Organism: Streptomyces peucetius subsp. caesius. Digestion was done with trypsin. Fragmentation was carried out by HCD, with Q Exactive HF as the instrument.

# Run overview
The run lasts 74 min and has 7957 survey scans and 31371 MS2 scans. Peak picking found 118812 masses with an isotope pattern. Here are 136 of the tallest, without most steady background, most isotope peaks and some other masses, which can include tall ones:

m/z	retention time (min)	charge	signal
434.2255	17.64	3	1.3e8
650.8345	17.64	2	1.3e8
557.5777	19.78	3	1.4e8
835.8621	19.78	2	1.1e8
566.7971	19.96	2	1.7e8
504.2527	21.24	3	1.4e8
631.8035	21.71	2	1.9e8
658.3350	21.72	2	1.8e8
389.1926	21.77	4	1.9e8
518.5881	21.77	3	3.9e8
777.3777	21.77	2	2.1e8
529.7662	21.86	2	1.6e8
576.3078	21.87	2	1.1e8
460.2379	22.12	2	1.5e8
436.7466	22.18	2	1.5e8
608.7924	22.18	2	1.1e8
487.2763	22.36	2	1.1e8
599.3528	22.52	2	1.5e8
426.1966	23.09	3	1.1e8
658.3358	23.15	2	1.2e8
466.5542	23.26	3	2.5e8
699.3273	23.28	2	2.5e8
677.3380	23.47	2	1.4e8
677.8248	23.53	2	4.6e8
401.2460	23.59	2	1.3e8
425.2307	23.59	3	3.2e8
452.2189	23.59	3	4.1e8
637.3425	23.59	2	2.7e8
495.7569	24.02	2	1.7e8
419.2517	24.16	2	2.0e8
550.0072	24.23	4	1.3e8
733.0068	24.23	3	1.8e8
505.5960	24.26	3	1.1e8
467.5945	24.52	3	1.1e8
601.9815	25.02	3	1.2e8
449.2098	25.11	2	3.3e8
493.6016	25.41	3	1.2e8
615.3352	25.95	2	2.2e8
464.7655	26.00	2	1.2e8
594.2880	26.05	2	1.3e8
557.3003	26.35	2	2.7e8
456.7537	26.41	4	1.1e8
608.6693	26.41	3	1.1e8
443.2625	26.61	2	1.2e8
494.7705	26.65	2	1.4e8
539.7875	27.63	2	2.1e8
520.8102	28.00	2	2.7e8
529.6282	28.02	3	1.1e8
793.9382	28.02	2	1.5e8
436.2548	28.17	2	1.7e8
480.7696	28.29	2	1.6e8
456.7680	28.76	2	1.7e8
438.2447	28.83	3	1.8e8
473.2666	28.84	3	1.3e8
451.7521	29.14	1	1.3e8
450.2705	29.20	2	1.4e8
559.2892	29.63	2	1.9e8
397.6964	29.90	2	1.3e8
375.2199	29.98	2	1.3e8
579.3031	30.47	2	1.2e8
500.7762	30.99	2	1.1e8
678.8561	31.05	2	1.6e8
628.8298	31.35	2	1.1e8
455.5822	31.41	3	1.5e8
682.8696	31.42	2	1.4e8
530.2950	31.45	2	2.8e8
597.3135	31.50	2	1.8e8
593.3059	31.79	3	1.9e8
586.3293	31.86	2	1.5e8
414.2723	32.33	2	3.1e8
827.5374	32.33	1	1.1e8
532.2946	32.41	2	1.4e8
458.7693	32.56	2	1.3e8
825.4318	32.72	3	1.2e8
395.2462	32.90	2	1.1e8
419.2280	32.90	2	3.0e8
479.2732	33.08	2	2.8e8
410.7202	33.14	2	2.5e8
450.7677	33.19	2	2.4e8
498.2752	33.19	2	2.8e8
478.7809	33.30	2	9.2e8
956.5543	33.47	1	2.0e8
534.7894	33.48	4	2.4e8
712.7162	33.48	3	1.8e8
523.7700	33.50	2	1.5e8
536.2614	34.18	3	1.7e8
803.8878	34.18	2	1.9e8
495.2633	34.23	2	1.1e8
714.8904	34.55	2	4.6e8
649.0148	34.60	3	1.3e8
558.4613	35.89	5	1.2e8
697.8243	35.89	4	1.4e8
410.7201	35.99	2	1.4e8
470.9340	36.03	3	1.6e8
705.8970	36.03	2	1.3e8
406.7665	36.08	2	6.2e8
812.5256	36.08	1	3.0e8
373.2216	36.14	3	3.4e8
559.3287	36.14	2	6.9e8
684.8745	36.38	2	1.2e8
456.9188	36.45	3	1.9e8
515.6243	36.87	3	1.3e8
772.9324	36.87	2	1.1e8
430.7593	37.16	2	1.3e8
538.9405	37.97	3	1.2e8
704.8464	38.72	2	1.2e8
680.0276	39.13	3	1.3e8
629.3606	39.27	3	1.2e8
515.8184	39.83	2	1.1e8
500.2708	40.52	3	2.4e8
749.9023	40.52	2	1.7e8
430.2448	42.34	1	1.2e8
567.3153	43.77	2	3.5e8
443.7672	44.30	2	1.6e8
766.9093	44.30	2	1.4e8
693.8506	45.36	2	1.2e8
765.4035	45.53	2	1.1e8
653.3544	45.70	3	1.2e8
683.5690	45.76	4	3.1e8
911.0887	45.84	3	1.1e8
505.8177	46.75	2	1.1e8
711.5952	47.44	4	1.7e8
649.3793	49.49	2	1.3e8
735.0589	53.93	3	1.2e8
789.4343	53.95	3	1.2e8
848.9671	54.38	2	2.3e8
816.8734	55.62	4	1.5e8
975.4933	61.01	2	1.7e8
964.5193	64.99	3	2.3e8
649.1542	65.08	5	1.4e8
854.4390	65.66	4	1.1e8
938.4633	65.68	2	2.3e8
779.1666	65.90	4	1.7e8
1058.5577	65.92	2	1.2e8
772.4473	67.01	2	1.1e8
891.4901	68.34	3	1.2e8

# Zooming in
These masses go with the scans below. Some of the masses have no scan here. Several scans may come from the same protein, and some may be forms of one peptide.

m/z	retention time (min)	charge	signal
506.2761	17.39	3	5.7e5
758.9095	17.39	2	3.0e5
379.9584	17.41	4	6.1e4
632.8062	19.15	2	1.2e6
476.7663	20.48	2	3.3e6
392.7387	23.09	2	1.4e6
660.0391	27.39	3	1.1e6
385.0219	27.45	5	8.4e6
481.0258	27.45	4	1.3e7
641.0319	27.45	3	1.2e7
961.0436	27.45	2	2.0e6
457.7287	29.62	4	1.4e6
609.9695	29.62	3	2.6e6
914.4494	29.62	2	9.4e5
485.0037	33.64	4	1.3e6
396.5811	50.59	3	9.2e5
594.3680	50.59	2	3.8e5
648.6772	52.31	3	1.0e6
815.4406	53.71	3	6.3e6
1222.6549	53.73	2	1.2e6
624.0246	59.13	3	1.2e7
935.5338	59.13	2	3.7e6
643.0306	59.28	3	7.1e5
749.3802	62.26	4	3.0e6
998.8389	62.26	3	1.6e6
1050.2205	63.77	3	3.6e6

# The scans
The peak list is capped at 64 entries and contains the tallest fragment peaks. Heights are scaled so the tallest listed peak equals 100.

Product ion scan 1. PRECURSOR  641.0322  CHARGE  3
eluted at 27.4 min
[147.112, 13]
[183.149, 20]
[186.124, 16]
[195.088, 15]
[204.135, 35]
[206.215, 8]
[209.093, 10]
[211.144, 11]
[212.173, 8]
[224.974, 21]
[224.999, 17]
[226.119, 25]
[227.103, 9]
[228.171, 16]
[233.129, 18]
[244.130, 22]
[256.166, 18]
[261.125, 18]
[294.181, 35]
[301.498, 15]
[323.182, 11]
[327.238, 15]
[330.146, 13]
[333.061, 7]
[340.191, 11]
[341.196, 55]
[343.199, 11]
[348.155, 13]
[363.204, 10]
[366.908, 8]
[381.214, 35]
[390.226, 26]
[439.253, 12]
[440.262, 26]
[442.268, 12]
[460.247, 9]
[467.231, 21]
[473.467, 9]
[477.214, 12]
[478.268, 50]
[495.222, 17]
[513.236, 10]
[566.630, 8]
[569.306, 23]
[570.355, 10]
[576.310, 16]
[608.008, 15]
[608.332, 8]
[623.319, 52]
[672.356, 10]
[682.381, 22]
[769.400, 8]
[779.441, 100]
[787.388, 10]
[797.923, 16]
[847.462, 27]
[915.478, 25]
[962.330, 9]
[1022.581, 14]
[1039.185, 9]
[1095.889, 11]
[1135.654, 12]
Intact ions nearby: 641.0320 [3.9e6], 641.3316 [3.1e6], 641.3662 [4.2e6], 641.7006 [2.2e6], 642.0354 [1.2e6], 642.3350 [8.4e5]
ID: VKVDKSELDKPLEVHGK (0.99)
Ions assigned: y7 779.441; y3 341.196; y7-18^2 381.214; y2 204.135; y15^2 847.462; y4 440.262; y7^2 390.226; y5 569.306; int(DK) 244.130; y6 682.381; y2-18 186.124; y14^2 797.923; b2 228.171; b3 327.238; int(HG) 195.088; y16^3 608.008; y9 1022.581; y1 147.112; b4 442.268; y10 1135.654; int(PLEV) 439.253; b2-17 211.144; int(KVD) 343.199; y3-18 323.182; b5 570.355; b7-17 769.400

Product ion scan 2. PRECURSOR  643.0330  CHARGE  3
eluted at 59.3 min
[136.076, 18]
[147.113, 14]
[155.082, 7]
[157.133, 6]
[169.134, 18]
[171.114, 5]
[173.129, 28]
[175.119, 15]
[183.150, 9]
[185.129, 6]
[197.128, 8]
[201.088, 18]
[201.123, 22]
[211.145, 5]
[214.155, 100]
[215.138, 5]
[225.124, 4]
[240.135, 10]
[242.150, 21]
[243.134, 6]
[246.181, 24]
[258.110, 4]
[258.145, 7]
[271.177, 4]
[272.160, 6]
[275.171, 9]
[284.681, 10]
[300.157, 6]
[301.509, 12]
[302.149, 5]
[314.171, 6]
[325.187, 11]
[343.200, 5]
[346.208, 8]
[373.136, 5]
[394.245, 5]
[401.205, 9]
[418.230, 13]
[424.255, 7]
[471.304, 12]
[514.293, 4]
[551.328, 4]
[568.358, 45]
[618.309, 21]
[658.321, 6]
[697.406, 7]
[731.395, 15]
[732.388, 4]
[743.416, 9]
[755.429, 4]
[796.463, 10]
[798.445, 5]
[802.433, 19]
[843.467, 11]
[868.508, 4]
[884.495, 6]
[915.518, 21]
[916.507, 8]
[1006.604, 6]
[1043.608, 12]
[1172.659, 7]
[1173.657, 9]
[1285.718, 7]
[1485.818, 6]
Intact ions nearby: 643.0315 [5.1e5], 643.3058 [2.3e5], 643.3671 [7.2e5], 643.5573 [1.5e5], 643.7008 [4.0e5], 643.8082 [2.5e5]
ID: [Carbamidomethyl]-ALTVAELEKLAIAEGDVK (0.70)
Ions assigned: a2 214.155; int(TV-28) 173.129; y2 246.181; int(TV) 201.123; y9 915.518; b2 242.150; y6 618.309; y8 802.433; int(AE) 201.088; y7 731.395; y1 147.113; y4 418.230; y10 1043.608; y16^2 843.467; b3-18 325.187; int(EK-18) 240.135; y11 iso1 1173.657; y14^2 743.416; y4-17 401.205; int(LT-18) 197.128; b4-18 424.255; int(EK) 258.145; y11 1172.659; int(AEL) 314.171; int(VAE) 300.157; int(TVA) 272.160; y14 1485.818; int(EL) 243.134; int(LA) 185.129; int(LA-28) 157.133; int(VA) 171.114; int(LT) 215.138; int(AEGD) 373.136; b3 343.200; b7 755.429; int(EL-18) 225.124; int(AEG) 258.110

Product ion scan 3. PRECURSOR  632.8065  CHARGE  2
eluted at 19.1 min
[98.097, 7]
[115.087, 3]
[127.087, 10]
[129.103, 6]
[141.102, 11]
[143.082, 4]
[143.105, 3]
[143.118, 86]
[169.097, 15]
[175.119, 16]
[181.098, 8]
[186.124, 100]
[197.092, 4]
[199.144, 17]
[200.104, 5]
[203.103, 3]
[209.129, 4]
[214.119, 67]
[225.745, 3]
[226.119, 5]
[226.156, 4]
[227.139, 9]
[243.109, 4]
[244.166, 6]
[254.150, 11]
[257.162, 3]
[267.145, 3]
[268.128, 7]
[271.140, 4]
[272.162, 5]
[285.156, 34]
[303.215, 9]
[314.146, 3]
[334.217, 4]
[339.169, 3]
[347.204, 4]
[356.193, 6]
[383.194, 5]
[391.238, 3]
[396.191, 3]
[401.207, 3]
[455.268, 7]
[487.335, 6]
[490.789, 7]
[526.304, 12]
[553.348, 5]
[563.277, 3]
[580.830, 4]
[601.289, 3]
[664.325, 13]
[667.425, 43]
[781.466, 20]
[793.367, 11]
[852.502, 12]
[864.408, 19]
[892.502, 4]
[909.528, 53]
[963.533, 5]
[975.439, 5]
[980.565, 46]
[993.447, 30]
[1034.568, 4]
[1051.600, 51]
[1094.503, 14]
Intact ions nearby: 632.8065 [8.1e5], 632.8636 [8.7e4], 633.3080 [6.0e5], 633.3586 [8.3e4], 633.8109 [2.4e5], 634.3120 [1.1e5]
ID: [Carbamidomethyl]-LTEAETSETAR (0.85)
Ions assigned: a1 143.118; y9 993.447; y8 864.408; y1 175.119; y10 1094.503; y6 664.325; b2-18 254.150; y7 793.367; a2 244.166; b3-18 383.194; y9-18 975.439; b2 272.162; y3 347.204; y5 563.277; b3 401.207; b5 601.289

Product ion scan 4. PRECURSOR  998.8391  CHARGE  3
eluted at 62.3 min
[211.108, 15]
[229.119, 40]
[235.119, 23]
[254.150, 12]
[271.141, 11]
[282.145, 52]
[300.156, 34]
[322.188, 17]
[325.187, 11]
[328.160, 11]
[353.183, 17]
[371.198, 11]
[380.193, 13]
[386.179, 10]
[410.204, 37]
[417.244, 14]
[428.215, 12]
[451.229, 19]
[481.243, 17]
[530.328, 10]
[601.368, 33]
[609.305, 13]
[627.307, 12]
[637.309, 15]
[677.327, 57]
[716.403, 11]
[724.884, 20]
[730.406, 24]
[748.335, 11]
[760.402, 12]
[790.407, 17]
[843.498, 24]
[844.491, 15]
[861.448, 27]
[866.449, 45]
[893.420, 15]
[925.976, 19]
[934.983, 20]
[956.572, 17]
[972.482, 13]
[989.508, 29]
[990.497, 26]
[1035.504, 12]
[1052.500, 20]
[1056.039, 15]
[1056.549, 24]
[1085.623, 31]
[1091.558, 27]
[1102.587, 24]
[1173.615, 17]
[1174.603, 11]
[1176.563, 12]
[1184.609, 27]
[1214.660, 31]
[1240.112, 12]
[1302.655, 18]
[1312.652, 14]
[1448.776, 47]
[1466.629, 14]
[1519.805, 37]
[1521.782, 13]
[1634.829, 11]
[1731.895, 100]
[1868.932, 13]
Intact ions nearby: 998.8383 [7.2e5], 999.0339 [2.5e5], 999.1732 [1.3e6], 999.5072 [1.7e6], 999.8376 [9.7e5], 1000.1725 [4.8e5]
ID: EVAAGAQWALEHPDAPHEELLEALIER (0.99)
Ions assigned: y15 1731.895; b3-18 282.145; y12 1448.776; y15^2 866.449; b2 229.119; y13 1519.805; b5-18 410.204; b3 300.156; y5 601.368; y10 1214.660; y9 1085.623; y19^2 1091.558; y20^2 1184.609; y17-18^2 990.497; y7 843.498; y18^2 iso1 1056.549; y6 730.406; int(HP) 235.119; y12^2 724.884; y16^2 934.983; y16-18^2 925.976; int(ALEH) 451.229; b6-18 481.243; b4-18 353.183; y8 956.572; b2-18 211.108; y18^2 1056.039; y23^2 1312.652; y3 417.244; y16 1868.932; int(LEH) 380.193; b7-18 609.305; y21-17^2 1240.112; b5 428.215; b7 627.307; y13^2 760.402; y14 1634.829; int(AAGA) 271.141; int(AGAQ) 328.160; b4 371.198; y4 530.328; int(AQW) 386.179

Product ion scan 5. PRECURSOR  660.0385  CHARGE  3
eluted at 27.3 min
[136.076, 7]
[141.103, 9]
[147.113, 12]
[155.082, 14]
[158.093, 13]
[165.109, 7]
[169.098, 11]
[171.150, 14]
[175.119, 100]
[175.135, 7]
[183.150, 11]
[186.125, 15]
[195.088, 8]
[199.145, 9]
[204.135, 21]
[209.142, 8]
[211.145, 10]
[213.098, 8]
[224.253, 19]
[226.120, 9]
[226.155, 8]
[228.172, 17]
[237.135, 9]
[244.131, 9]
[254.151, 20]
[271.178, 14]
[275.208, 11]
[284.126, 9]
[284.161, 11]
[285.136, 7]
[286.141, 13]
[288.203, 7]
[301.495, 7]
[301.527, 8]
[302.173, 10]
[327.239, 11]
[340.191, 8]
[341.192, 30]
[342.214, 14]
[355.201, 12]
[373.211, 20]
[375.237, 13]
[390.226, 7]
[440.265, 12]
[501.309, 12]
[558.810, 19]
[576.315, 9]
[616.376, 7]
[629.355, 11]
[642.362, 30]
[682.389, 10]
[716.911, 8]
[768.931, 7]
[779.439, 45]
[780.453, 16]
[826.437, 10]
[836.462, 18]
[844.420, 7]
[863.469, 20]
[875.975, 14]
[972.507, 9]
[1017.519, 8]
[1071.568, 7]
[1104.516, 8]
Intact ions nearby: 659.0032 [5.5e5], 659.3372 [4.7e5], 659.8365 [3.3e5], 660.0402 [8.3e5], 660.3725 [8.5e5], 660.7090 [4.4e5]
ID: VKVDK[Carbamidomethyl]SELDKPLEVHGK (0.45) / VKVDKSELD[Carbamidomethyl]KPLEVHGK (0.10) / VKVDKSE[Carbamidomethyl]LDKPLEVHGK (0.10)
The peaks do not settle the modification site.
Ions assigned (best match): y7 779.439; y3 341.192; y2 204.135; b2 228.172; y2-18 186.125; y15^2 875.975; y1 147.113; y4 440.265; b3 327.239; y14^2 826.437; y6 682.389; b2-17 211.145; int(PLEVH) 576.315; y7^2 390.226; b9 1071.568; y13^2 768.931

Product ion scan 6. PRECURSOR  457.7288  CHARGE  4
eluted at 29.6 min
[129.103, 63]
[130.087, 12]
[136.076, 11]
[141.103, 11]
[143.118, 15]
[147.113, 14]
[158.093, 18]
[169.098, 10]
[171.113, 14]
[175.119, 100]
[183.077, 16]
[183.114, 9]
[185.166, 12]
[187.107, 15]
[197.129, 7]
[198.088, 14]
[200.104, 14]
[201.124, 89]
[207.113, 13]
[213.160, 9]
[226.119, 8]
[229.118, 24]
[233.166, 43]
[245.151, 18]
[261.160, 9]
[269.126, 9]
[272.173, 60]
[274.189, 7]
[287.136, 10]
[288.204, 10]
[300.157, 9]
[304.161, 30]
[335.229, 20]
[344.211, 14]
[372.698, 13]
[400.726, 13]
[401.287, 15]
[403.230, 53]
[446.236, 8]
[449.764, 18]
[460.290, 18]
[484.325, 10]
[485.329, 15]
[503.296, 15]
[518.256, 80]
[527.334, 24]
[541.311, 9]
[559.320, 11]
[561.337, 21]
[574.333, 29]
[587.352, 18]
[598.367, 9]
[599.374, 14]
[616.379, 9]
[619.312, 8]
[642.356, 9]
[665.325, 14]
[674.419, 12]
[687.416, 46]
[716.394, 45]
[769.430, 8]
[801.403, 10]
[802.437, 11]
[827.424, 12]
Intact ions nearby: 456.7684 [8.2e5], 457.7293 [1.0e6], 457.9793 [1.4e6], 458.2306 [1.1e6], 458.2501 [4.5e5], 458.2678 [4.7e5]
ID: FLKDDGKGSQSFDVER (0.90)
Ions assigned: y1 175.119; y4 518.256; y3 403.230; a2 233.166; y2 304.161; y1-17 158.093; y5 665.325; y2-17 287.136; b2 261.160; b5 619.312
Further peaks fit a co-eluting peptide: LGEIVASAR, 2+, precursor 458.27. Ions: b2 171.113; b3 300.157; y5 503.296; y6 616.379; y8 802.437

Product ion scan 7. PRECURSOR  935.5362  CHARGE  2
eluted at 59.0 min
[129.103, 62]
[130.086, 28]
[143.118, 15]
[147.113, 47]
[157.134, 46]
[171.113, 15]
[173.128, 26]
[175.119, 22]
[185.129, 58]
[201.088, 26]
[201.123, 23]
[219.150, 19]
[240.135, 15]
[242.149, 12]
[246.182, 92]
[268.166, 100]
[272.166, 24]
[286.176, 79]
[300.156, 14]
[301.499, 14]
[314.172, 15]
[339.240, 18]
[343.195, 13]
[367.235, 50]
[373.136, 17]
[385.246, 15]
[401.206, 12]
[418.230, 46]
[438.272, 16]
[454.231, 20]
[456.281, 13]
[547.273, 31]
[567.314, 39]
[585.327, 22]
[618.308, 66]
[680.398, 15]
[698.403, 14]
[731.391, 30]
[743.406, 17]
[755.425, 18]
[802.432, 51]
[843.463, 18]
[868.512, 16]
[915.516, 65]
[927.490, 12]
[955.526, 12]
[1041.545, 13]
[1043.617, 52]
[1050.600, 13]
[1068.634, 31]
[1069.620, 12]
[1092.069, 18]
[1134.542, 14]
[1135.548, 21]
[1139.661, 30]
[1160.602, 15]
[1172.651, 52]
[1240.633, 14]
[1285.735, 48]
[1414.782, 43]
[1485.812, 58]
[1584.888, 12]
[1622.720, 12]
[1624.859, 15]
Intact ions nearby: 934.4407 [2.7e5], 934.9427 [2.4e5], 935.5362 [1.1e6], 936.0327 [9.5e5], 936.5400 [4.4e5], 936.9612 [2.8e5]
ID: ALTVAELEKLAIAEGDVK (0.99)
Ions assigned: b3-18 268.166; y2 246.182; b3 286.176; y6 618.308; y9 915.516; y1-18 129.103; b2 185.129; y14 1485.812; y11 1172.651; y10 1043.617; y8 802.432; b4-18 367.235; y12 1285.735; y1 147.113; y4 418.230; a2 157.134; y13 1414.782; b6-18 567.314; b10 1068.634; y5 547.273; b11 1139.661; y7 731.391; y1-17 130.086; int(TV-28) 173.128; int(AE) 201.088; int(TV) 201.123; b6 585.327; b15^2 755.425; y16^2 843.463; int(AEGD) 373.136; y14^2 743.406; b5-18 438.272; int(AEL) 314.172; int(VA-28) 143.118; int(VA) 171.113; b16 1624.859; b4 385.246; b7-18 680.398; int(VAE) 300.156; b7 698.403; b5 456.281; y3-18 343.195; y15 1584.888; y4-17 401.206

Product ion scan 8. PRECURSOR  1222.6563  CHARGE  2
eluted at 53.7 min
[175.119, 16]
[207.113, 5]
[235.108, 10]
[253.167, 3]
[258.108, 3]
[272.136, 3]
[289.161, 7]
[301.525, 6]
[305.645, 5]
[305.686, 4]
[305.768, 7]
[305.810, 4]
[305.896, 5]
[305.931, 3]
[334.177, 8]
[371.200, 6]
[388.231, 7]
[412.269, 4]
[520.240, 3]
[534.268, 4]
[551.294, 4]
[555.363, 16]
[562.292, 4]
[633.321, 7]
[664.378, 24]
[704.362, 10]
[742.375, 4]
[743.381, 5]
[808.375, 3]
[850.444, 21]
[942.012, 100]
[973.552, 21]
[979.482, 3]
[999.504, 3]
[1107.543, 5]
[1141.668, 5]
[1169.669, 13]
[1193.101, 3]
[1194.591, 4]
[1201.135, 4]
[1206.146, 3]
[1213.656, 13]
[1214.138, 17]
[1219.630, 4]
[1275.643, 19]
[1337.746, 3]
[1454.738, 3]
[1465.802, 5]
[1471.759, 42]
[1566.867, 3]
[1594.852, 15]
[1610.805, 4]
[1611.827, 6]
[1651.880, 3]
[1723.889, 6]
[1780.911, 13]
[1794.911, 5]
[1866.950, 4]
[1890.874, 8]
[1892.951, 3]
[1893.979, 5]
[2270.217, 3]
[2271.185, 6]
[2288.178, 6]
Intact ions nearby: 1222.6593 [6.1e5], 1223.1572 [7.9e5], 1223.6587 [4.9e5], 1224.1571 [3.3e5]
ID: AYVLDAALRPVPAGAEGELYVGGR (0.99)
Ions assigned: y19^2 942.012; y15 1471.759; y6 664.378; y8 850.444; b9 973.552; y13 1275.643; precursor-17^2 1214.138; y1 175.119; b16 1594.852; b11 1169.669; precursor-18^2 1213.656; b18 1780.911; b7 704.362; b2 235.108; b3 334.177; y3 289.161; b6 633.321; y4 388.231; y4-17 371.200; y17-17 1723.889; b19 1893.979; a11 1141.668; a2 207.113; b15 1465.802; y11 1107.543; y5-17 534.268; y5 551.294; y16-17 1610.805; int(AALR) 412.269; b5 562.292; int(DAA) 258.108; b17 1651.880; b13 1337.746; a16 1566.867; y9 979.482; y3-17 272.136; b23 2270.217; y15-17 1454.738

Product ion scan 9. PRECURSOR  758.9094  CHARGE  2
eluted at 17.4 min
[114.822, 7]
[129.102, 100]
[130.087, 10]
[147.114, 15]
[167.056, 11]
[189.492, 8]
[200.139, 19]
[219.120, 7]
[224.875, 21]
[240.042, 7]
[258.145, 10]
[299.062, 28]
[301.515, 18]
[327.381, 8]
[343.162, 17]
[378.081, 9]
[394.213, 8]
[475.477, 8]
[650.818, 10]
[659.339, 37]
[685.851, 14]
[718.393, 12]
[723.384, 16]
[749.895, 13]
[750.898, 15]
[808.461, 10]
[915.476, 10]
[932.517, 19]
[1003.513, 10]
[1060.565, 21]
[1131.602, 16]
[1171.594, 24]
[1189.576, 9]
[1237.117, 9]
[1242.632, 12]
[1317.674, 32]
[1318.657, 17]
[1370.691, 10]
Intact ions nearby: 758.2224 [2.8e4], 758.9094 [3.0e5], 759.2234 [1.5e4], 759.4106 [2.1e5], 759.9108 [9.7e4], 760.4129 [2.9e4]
ID: AKGEAQTLRSEAQK (0.99)
Ions assigned: y1-18 129.102; y12^2 659.339; y12 1317.674; b11 1171.594; y9 1060.565; y8 932.517; b2 200.139; y10 1131.602; y13^2 723.384; y1 147.114; b13^2 685.851; precursor-18^2 749.895; b12 1242.632; y6 718.393; b13 1370.691; y2-17 258.145; y1-17 130.087; y8-17 915.476; y12-17^2 650.818

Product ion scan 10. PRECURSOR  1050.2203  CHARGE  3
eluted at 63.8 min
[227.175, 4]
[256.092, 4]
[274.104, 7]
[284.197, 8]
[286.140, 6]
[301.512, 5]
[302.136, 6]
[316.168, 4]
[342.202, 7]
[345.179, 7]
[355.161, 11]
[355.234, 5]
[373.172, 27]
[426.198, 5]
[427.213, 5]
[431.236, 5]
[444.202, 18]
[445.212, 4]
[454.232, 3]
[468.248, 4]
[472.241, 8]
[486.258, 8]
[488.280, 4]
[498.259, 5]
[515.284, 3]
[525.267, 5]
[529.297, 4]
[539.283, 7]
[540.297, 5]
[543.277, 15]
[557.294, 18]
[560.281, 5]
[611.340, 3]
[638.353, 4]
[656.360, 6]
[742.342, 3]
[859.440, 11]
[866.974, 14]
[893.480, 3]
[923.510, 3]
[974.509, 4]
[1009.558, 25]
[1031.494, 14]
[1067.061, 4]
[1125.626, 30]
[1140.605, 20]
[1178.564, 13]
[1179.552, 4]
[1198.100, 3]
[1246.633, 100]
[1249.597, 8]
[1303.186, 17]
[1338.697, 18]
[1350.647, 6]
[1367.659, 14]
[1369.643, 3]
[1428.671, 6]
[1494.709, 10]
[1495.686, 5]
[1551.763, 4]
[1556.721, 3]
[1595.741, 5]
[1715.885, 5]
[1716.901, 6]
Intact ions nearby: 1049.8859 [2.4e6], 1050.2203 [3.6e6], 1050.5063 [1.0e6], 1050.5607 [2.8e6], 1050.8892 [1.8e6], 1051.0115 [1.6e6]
ID: VASDVALPDFDATLPAAPRDPVALQELAER picked at isotope +1 (0.90)
Ions assigned: y23^2 1246.633; y10 1125.626; b4 373.172; y19^2 1009.558; y21^2 1140.605; y25^2 1338.697; y24^2 1303.186; b6 543.277; y16^2 866.974; b4-18 355.161; b5 472.241; int(VAL) 284.197; int(ASD) 274.104; a4 345.179; int(SDV) 302.136; int(DVA) 286.140; b7 656.360; y16-17 iso1 1716.901; b6-18 525.267; y16-17 1715.885; y4 488.280; y20^2 1067.061; b7-18 638.353; int(ASD-18) 256.092; b5-18 454.232; y17^2 923.510; y22^2 1198.100; a6 515.284

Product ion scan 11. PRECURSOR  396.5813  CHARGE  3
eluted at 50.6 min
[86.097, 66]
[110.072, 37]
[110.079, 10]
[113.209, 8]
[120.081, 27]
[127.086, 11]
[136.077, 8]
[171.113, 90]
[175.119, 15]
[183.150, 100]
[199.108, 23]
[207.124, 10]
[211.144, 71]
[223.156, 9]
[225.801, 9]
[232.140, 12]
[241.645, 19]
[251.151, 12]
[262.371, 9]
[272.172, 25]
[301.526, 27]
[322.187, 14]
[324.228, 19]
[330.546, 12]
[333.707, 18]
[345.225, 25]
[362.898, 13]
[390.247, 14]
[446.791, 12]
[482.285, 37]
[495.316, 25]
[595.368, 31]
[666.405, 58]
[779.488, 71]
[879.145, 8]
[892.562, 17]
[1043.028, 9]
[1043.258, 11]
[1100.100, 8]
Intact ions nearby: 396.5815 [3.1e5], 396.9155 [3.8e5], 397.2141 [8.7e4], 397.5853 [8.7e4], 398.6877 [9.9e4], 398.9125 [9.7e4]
ID: TPPLLALHLGR (0.99)
Ions assigned: int(PL-28) 183.150; a2 171.113; int(PL) 211.144; y7 779.488; imm. L/I 86.097; y6 666.405; y4 482.285; imm. H 110.072; y5 595.368; y3 345.225; y9^2 495.316; b2 199.108; y4^2 241.645; int(PLL) 324.228; y6^2 333.707; y1 175.119; y7^2 390.247; int(ALH) 322.187; y10^3 362.898; y8^2 446.791; y2 232.140; y9^3 330.546; int(LH) 251.151; int(LH-28) 223.156

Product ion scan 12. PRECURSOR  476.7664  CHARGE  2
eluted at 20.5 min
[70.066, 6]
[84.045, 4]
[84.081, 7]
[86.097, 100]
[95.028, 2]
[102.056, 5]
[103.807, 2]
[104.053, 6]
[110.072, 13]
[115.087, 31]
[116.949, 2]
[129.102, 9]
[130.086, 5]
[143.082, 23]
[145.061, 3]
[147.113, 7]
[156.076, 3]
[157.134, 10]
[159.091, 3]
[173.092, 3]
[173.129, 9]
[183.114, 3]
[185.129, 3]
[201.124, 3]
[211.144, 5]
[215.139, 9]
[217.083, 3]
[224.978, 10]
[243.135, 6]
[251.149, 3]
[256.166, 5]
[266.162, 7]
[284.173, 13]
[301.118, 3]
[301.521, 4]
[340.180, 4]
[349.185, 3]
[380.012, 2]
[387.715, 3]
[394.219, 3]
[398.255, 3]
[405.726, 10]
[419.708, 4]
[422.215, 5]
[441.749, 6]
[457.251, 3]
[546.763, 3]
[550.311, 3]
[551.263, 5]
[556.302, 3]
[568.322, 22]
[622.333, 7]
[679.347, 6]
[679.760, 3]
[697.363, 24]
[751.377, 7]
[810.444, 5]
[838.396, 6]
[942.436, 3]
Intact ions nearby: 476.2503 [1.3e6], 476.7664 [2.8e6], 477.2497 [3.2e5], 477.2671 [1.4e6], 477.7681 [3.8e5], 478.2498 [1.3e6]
ID: AALEGNLHK (0.99)
Ions assigned: imm. L/I 86.097; a2 115.087; y6 697.363; b2 143.082; y5 568.322; imm. H 110.072; y2 284.173; int(AL-28) 157.134; y7^2 405.726; y1-18 129.102; int(LE-28) 215.139; y1 147.113; imm. K-17 84.081; y2-18 266.162; y6-18 679.347; int(LE) 243.135; y1-17 130.086; imm. E 102.056; int(GNLH) 422.215; b3 256.166; y7 810.444; y6-18^2 340.180; imm. E-18 84.045; int(LH) 251.149; int(AL) 185.129; y6^2 349.185

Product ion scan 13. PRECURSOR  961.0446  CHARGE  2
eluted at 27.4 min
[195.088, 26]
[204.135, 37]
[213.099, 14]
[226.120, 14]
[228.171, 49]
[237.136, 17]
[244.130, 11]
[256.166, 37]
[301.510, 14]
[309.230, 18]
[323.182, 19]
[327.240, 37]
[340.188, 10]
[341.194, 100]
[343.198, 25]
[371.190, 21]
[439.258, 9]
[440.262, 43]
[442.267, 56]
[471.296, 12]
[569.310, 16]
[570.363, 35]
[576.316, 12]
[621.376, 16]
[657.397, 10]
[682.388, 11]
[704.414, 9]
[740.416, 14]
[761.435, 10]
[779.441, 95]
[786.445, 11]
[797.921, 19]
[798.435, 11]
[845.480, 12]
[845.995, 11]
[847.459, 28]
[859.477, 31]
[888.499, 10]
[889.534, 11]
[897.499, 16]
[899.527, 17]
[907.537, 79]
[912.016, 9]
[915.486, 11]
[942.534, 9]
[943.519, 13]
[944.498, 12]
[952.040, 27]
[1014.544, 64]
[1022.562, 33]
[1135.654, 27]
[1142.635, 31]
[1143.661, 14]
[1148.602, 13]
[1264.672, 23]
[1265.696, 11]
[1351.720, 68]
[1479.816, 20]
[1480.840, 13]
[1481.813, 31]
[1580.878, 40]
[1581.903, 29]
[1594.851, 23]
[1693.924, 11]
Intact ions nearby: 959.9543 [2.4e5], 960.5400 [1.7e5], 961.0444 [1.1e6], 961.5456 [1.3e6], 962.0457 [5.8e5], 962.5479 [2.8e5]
Same neutral mass as scan 1, at another charge and at about the same time. Recurring here: scan 1's y4, y5, y6, y7, y9, y10, y14^2 and y15^2.
ID: VKVDKSELDKPLEVHGK (0.99)
Ions assigned: y3 341.194; y7 779.441; y8 907.537; y12 1351.720; b9 1014.544; b4 442.267; b2 228.171; y4 440.262; b14 1580.878; b3 327.240; y2 204.135; b5 570.363; y9 1022.562; b13 1481.813; b10 1142.635; b15^2 859.477; y15^2 847.459; y10 1135.654; precursor-18^2 952.040; int(HG) 195.088; int(KVD) 343.198; y11 1264.672; y14 1594.851; y13 1479.816; y14^2 797.921; y3-18 323.182; b3-18 309.230; int(VH) 237.136; b8 899.527; y5 569.310; y13^2 740.416; int(PLEVH) 576.316; int(KVDK) 471.296; int(DK) 244.130; y15 1693.924; y6 682.388; y8-18 889.534; b7 786.445; y7-18 761.435; b6 657.397; int(PLE) 340.188; int(PLEV) 439.258

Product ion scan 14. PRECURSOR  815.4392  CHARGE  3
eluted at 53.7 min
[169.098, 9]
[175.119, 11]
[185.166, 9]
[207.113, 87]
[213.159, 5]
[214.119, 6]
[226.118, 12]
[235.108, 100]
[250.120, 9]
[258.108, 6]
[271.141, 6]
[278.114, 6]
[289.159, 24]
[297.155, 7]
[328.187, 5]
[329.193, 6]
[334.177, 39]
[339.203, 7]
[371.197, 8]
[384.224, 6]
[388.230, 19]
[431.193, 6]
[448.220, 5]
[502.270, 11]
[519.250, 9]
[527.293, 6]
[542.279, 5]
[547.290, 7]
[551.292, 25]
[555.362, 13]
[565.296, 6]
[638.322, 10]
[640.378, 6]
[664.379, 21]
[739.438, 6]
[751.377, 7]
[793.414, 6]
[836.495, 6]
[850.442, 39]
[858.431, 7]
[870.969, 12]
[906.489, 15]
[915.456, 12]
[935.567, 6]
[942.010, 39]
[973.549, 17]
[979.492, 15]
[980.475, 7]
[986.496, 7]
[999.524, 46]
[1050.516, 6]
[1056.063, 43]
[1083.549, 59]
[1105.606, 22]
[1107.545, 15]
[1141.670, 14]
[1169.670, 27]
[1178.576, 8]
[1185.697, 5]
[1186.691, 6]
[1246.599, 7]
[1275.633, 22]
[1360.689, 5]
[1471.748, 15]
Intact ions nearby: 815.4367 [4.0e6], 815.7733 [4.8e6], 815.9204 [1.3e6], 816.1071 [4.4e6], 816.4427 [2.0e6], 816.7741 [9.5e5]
Same neutral mass as scan 8, at another charge and at about the same time. Shared peaks include that scan's y5, y6, y8, y9, y11, y13, y15 and y19^2.
ID: AYVLDAALRPVPAGAEGELYVGGR (0.99)
Ions assigned: b2 235.108; a2 207.113; y20^2 999.524; y21^2 1056.063; y8 850.442; b3 334.177; y19^2 942.010; b11 1169.670; y5 551.292; y3 289.159; y13 1275.633; y22^2 1105.606; y6 664.379; y4 388.230; b9 973.549; y11 1107.545; y15 1471.748; y18^2 906.489; y9 979.492; a11 1141.670; y17^2 870.969; int(PAG) 226.118; y1 175.119; y13^2 638.322; int(PA) 169.098; int(VL-28) 185.166; y12 1178.576; y4-17 371.197; int(PAGA) 297.155; b10-17^2 527.293; int(VGG) 214.119; y7 793.414; y10 1050.516; int(DAA) 258.108; int(VL) 213.159; int(VLD) 328.187

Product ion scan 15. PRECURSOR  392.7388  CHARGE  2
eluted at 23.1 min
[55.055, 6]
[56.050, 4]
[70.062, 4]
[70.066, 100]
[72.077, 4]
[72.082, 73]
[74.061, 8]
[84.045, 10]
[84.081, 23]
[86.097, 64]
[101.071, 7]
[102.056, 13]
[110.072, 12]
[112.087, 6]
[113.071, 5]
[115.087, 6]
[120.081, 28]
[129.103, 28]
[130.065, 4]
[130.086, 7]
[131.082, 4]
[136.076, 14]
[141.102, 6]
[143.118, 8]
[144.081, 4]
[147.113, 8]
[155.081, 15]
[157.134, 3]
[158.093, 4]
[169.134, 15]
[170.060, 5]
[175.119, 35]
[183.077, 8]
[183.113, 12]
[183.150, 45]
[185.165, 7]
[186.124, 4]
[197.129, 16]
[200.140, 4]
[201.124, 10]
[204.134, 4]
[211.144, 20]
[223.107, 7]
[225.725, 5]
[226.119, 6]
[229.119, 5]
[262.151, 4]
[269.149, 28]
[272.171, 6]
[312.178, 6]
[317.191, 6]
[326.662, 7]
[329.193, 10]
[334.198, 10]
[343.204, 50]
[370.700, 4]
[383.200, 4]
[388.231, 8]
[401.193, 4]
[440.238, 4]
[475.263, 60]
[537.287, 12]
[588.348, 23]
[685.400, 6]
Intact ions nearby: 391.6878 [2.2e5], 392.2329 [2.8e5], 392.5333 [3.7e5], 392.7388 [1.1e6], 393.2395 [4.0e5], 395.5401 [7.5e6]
ID: VPLSAAAR (0.99)
Ions assigned: imm. P 70.066; imm. V 72.082; imm. L/I 86.097; y5 475.263; y7^2 343.204; int(PL-28) 183.150; y1 175.119; y6 588.348; int(PL) 211.144; b2 197.129; a2 169.134; int(LS-18) 183.113; int(LS) 201.124; y7-18^2 334.198; y4 388.231; y3 317.191; y7 685.400; imm. R-17 112.087; y1-17 158.093

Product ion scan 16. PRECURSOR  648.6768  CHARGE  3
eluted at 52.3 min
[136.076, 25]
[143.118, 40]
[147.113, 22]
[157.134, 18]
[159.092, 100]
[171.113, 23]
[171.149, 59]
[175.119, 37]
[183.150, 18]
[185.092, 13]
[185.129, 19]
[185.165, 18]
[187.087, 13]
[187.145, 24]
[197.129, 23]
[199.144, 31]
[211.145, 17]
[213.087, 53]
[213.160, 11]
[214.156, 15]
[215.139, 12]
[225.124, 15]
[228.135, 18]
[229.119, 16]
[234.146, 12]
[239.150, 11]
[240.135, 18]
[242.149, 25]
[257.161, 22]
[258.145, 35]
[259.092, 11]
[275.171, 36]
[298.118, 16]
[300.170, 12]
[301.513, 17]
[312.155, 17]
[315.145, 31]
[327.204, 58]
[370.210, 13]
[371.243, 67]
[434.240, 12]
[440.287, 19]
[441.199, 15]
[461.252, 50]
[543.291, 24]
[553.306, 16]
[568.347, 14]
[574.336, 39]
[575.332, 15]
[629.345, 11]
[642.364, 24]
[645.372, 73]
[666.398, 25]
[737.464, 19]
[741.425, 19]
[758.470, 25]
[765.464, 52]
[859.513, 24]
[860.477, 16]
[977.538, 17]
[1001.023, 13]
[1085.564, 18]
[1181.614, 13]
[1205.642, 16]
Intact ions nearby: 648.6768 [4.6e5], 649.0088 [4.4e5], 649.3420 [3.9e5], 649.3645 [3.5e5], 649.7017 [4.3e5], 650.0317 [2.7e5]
ID: VVQLQSGDEETLALWQK (0.99)
Ions assigned: imm. W 159.092; y5 645.372; a2 171.149; b3 327.204; y3 461.252; y4 574.336; y2 275.171; y2-17 258.145; b2 199.144; y7 859.513; y1 147.113; y2-18 257.161; b4 440.287; y6-17 741.425; b5 568.347; int(QLQ) 370.210
Further peaks fit a co-eluting peptide: ARVPELVPDVEVVGDPVR, 3+, precursor 649.37. Ions: y1 175.119; y3 371.243; y5 543.291; b6 666.398; b7 765.464; b9 977.538; y11 1181.614

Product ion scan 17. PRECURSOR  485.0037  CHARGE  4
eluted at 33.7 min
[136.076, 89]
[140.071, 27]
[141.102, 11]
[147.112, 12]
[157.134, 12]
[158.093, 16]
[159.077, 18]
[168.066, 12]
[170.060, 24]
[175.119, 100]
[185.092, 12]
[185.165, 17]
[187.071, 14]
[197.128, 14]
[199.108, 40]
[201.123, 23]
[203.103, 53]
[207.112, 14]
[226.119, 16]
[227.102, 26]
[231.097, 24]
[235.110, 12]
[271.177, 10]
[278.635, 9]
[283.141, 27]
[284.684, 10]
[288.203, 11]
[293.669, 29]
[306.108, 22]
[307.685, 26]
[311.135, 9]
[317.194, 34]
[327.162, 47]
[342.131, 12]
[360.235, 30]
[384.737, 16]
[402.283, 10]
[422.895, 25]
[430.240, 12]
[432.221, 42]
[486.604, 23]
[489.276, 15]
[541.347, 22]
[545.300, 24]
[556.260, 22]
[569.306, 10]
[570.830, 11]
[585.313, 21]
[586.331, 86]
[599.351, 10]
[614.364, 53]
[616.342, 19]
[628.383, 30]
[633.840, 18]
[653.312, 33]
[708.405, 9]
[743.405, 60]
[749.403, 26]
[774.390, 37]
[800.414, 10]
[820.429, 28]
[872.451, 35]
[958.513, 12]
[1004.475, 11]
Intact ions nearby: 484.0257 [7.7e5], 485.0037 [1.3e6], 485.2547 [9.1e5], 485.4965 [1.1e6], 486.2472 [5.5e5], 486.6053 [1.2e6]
ID: TEFLRENNIAYPEGKR (0.99)
Ions assigned: y1 175.119; imm. Y 136.076; y5 586.331; a2 203.103; y3 360.235; y5^2 293.669; y7 820.429; y6 749.403; b2 231.097; y1-17 158.093; y4 489.276; b8 1004.475; y5-17 569.306

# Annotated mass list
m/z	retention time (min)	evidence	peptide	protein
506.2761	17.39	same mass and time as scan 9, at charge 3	AKGEAQTLRSEAQK	-
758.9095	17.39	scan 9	AKGEAQTLRSEAQK	-
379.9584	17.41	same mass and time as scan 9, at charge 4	AKGEAQTLRSEAQK	-
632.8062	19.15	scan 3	[Carbamidomethyl]-LTEAETSETAR	-
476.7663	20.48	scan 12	AALEGNLHK	-
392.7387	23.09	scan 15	VPLSAAAR	-
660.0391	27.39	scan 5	VKVDK[Carbamidomethyl]SELDKPLEVHGK (only a guess)	-
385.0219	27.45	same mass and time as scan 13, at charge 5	VKVDKSELDKPLEVHGK	-
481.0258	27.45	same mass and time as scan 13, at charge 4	VKVDKSELDKPLEVHGK	-
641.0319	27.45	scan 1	VKVDKSELDKPLEVHGK	-
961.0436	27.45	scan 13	VKVDKSELDKPLEVHGK	-
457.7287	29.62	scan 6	FLKDDGKGSQSFDVER	-
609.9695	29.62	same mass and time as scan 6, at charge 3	FLKDDGKGSQSFDVER	-
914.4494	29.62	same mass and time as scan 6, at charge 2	FLKDDGKGSQSFDVER	-
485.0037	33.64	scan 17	TEFLRENNIAYPEGKR	-
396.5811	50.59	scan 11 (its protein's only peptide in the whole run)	TPPLLALHLGR	dpsF (rests on one peptide)
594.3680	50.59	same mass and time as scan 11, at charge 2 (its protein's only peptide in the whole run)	TPPLLALHLGR	dpsF (rests on one peptide)
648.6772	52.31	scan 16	VVQLQSGDEETLALWQK	-
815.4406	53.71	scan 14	AYVLDAALRPVPAGAEGELYVGGR	-
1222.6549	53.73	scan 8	AYVLDAALRPVPAGAEGELYVGGR	-
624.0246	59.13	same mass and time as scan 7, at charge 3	ALTVAELEKLAIAEGDVK	-
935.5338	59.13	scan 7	ALTVAELEKLAIAEGDVK	-
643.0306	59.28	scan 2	[Carbamidomethyl]-ALTVAELEKLAIAEGDVK (uncertain)	-
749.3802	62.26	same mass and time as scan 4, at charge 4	EVAAGAQWALEHPDAPHEELLEALIER	-
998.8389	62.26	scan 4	EVAAGAQWALEHPDAPHEELLEALIER	-
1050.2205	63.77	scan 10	VASDVALPDFDATLPAAPRDPVALQELAER picked at isotope +1	-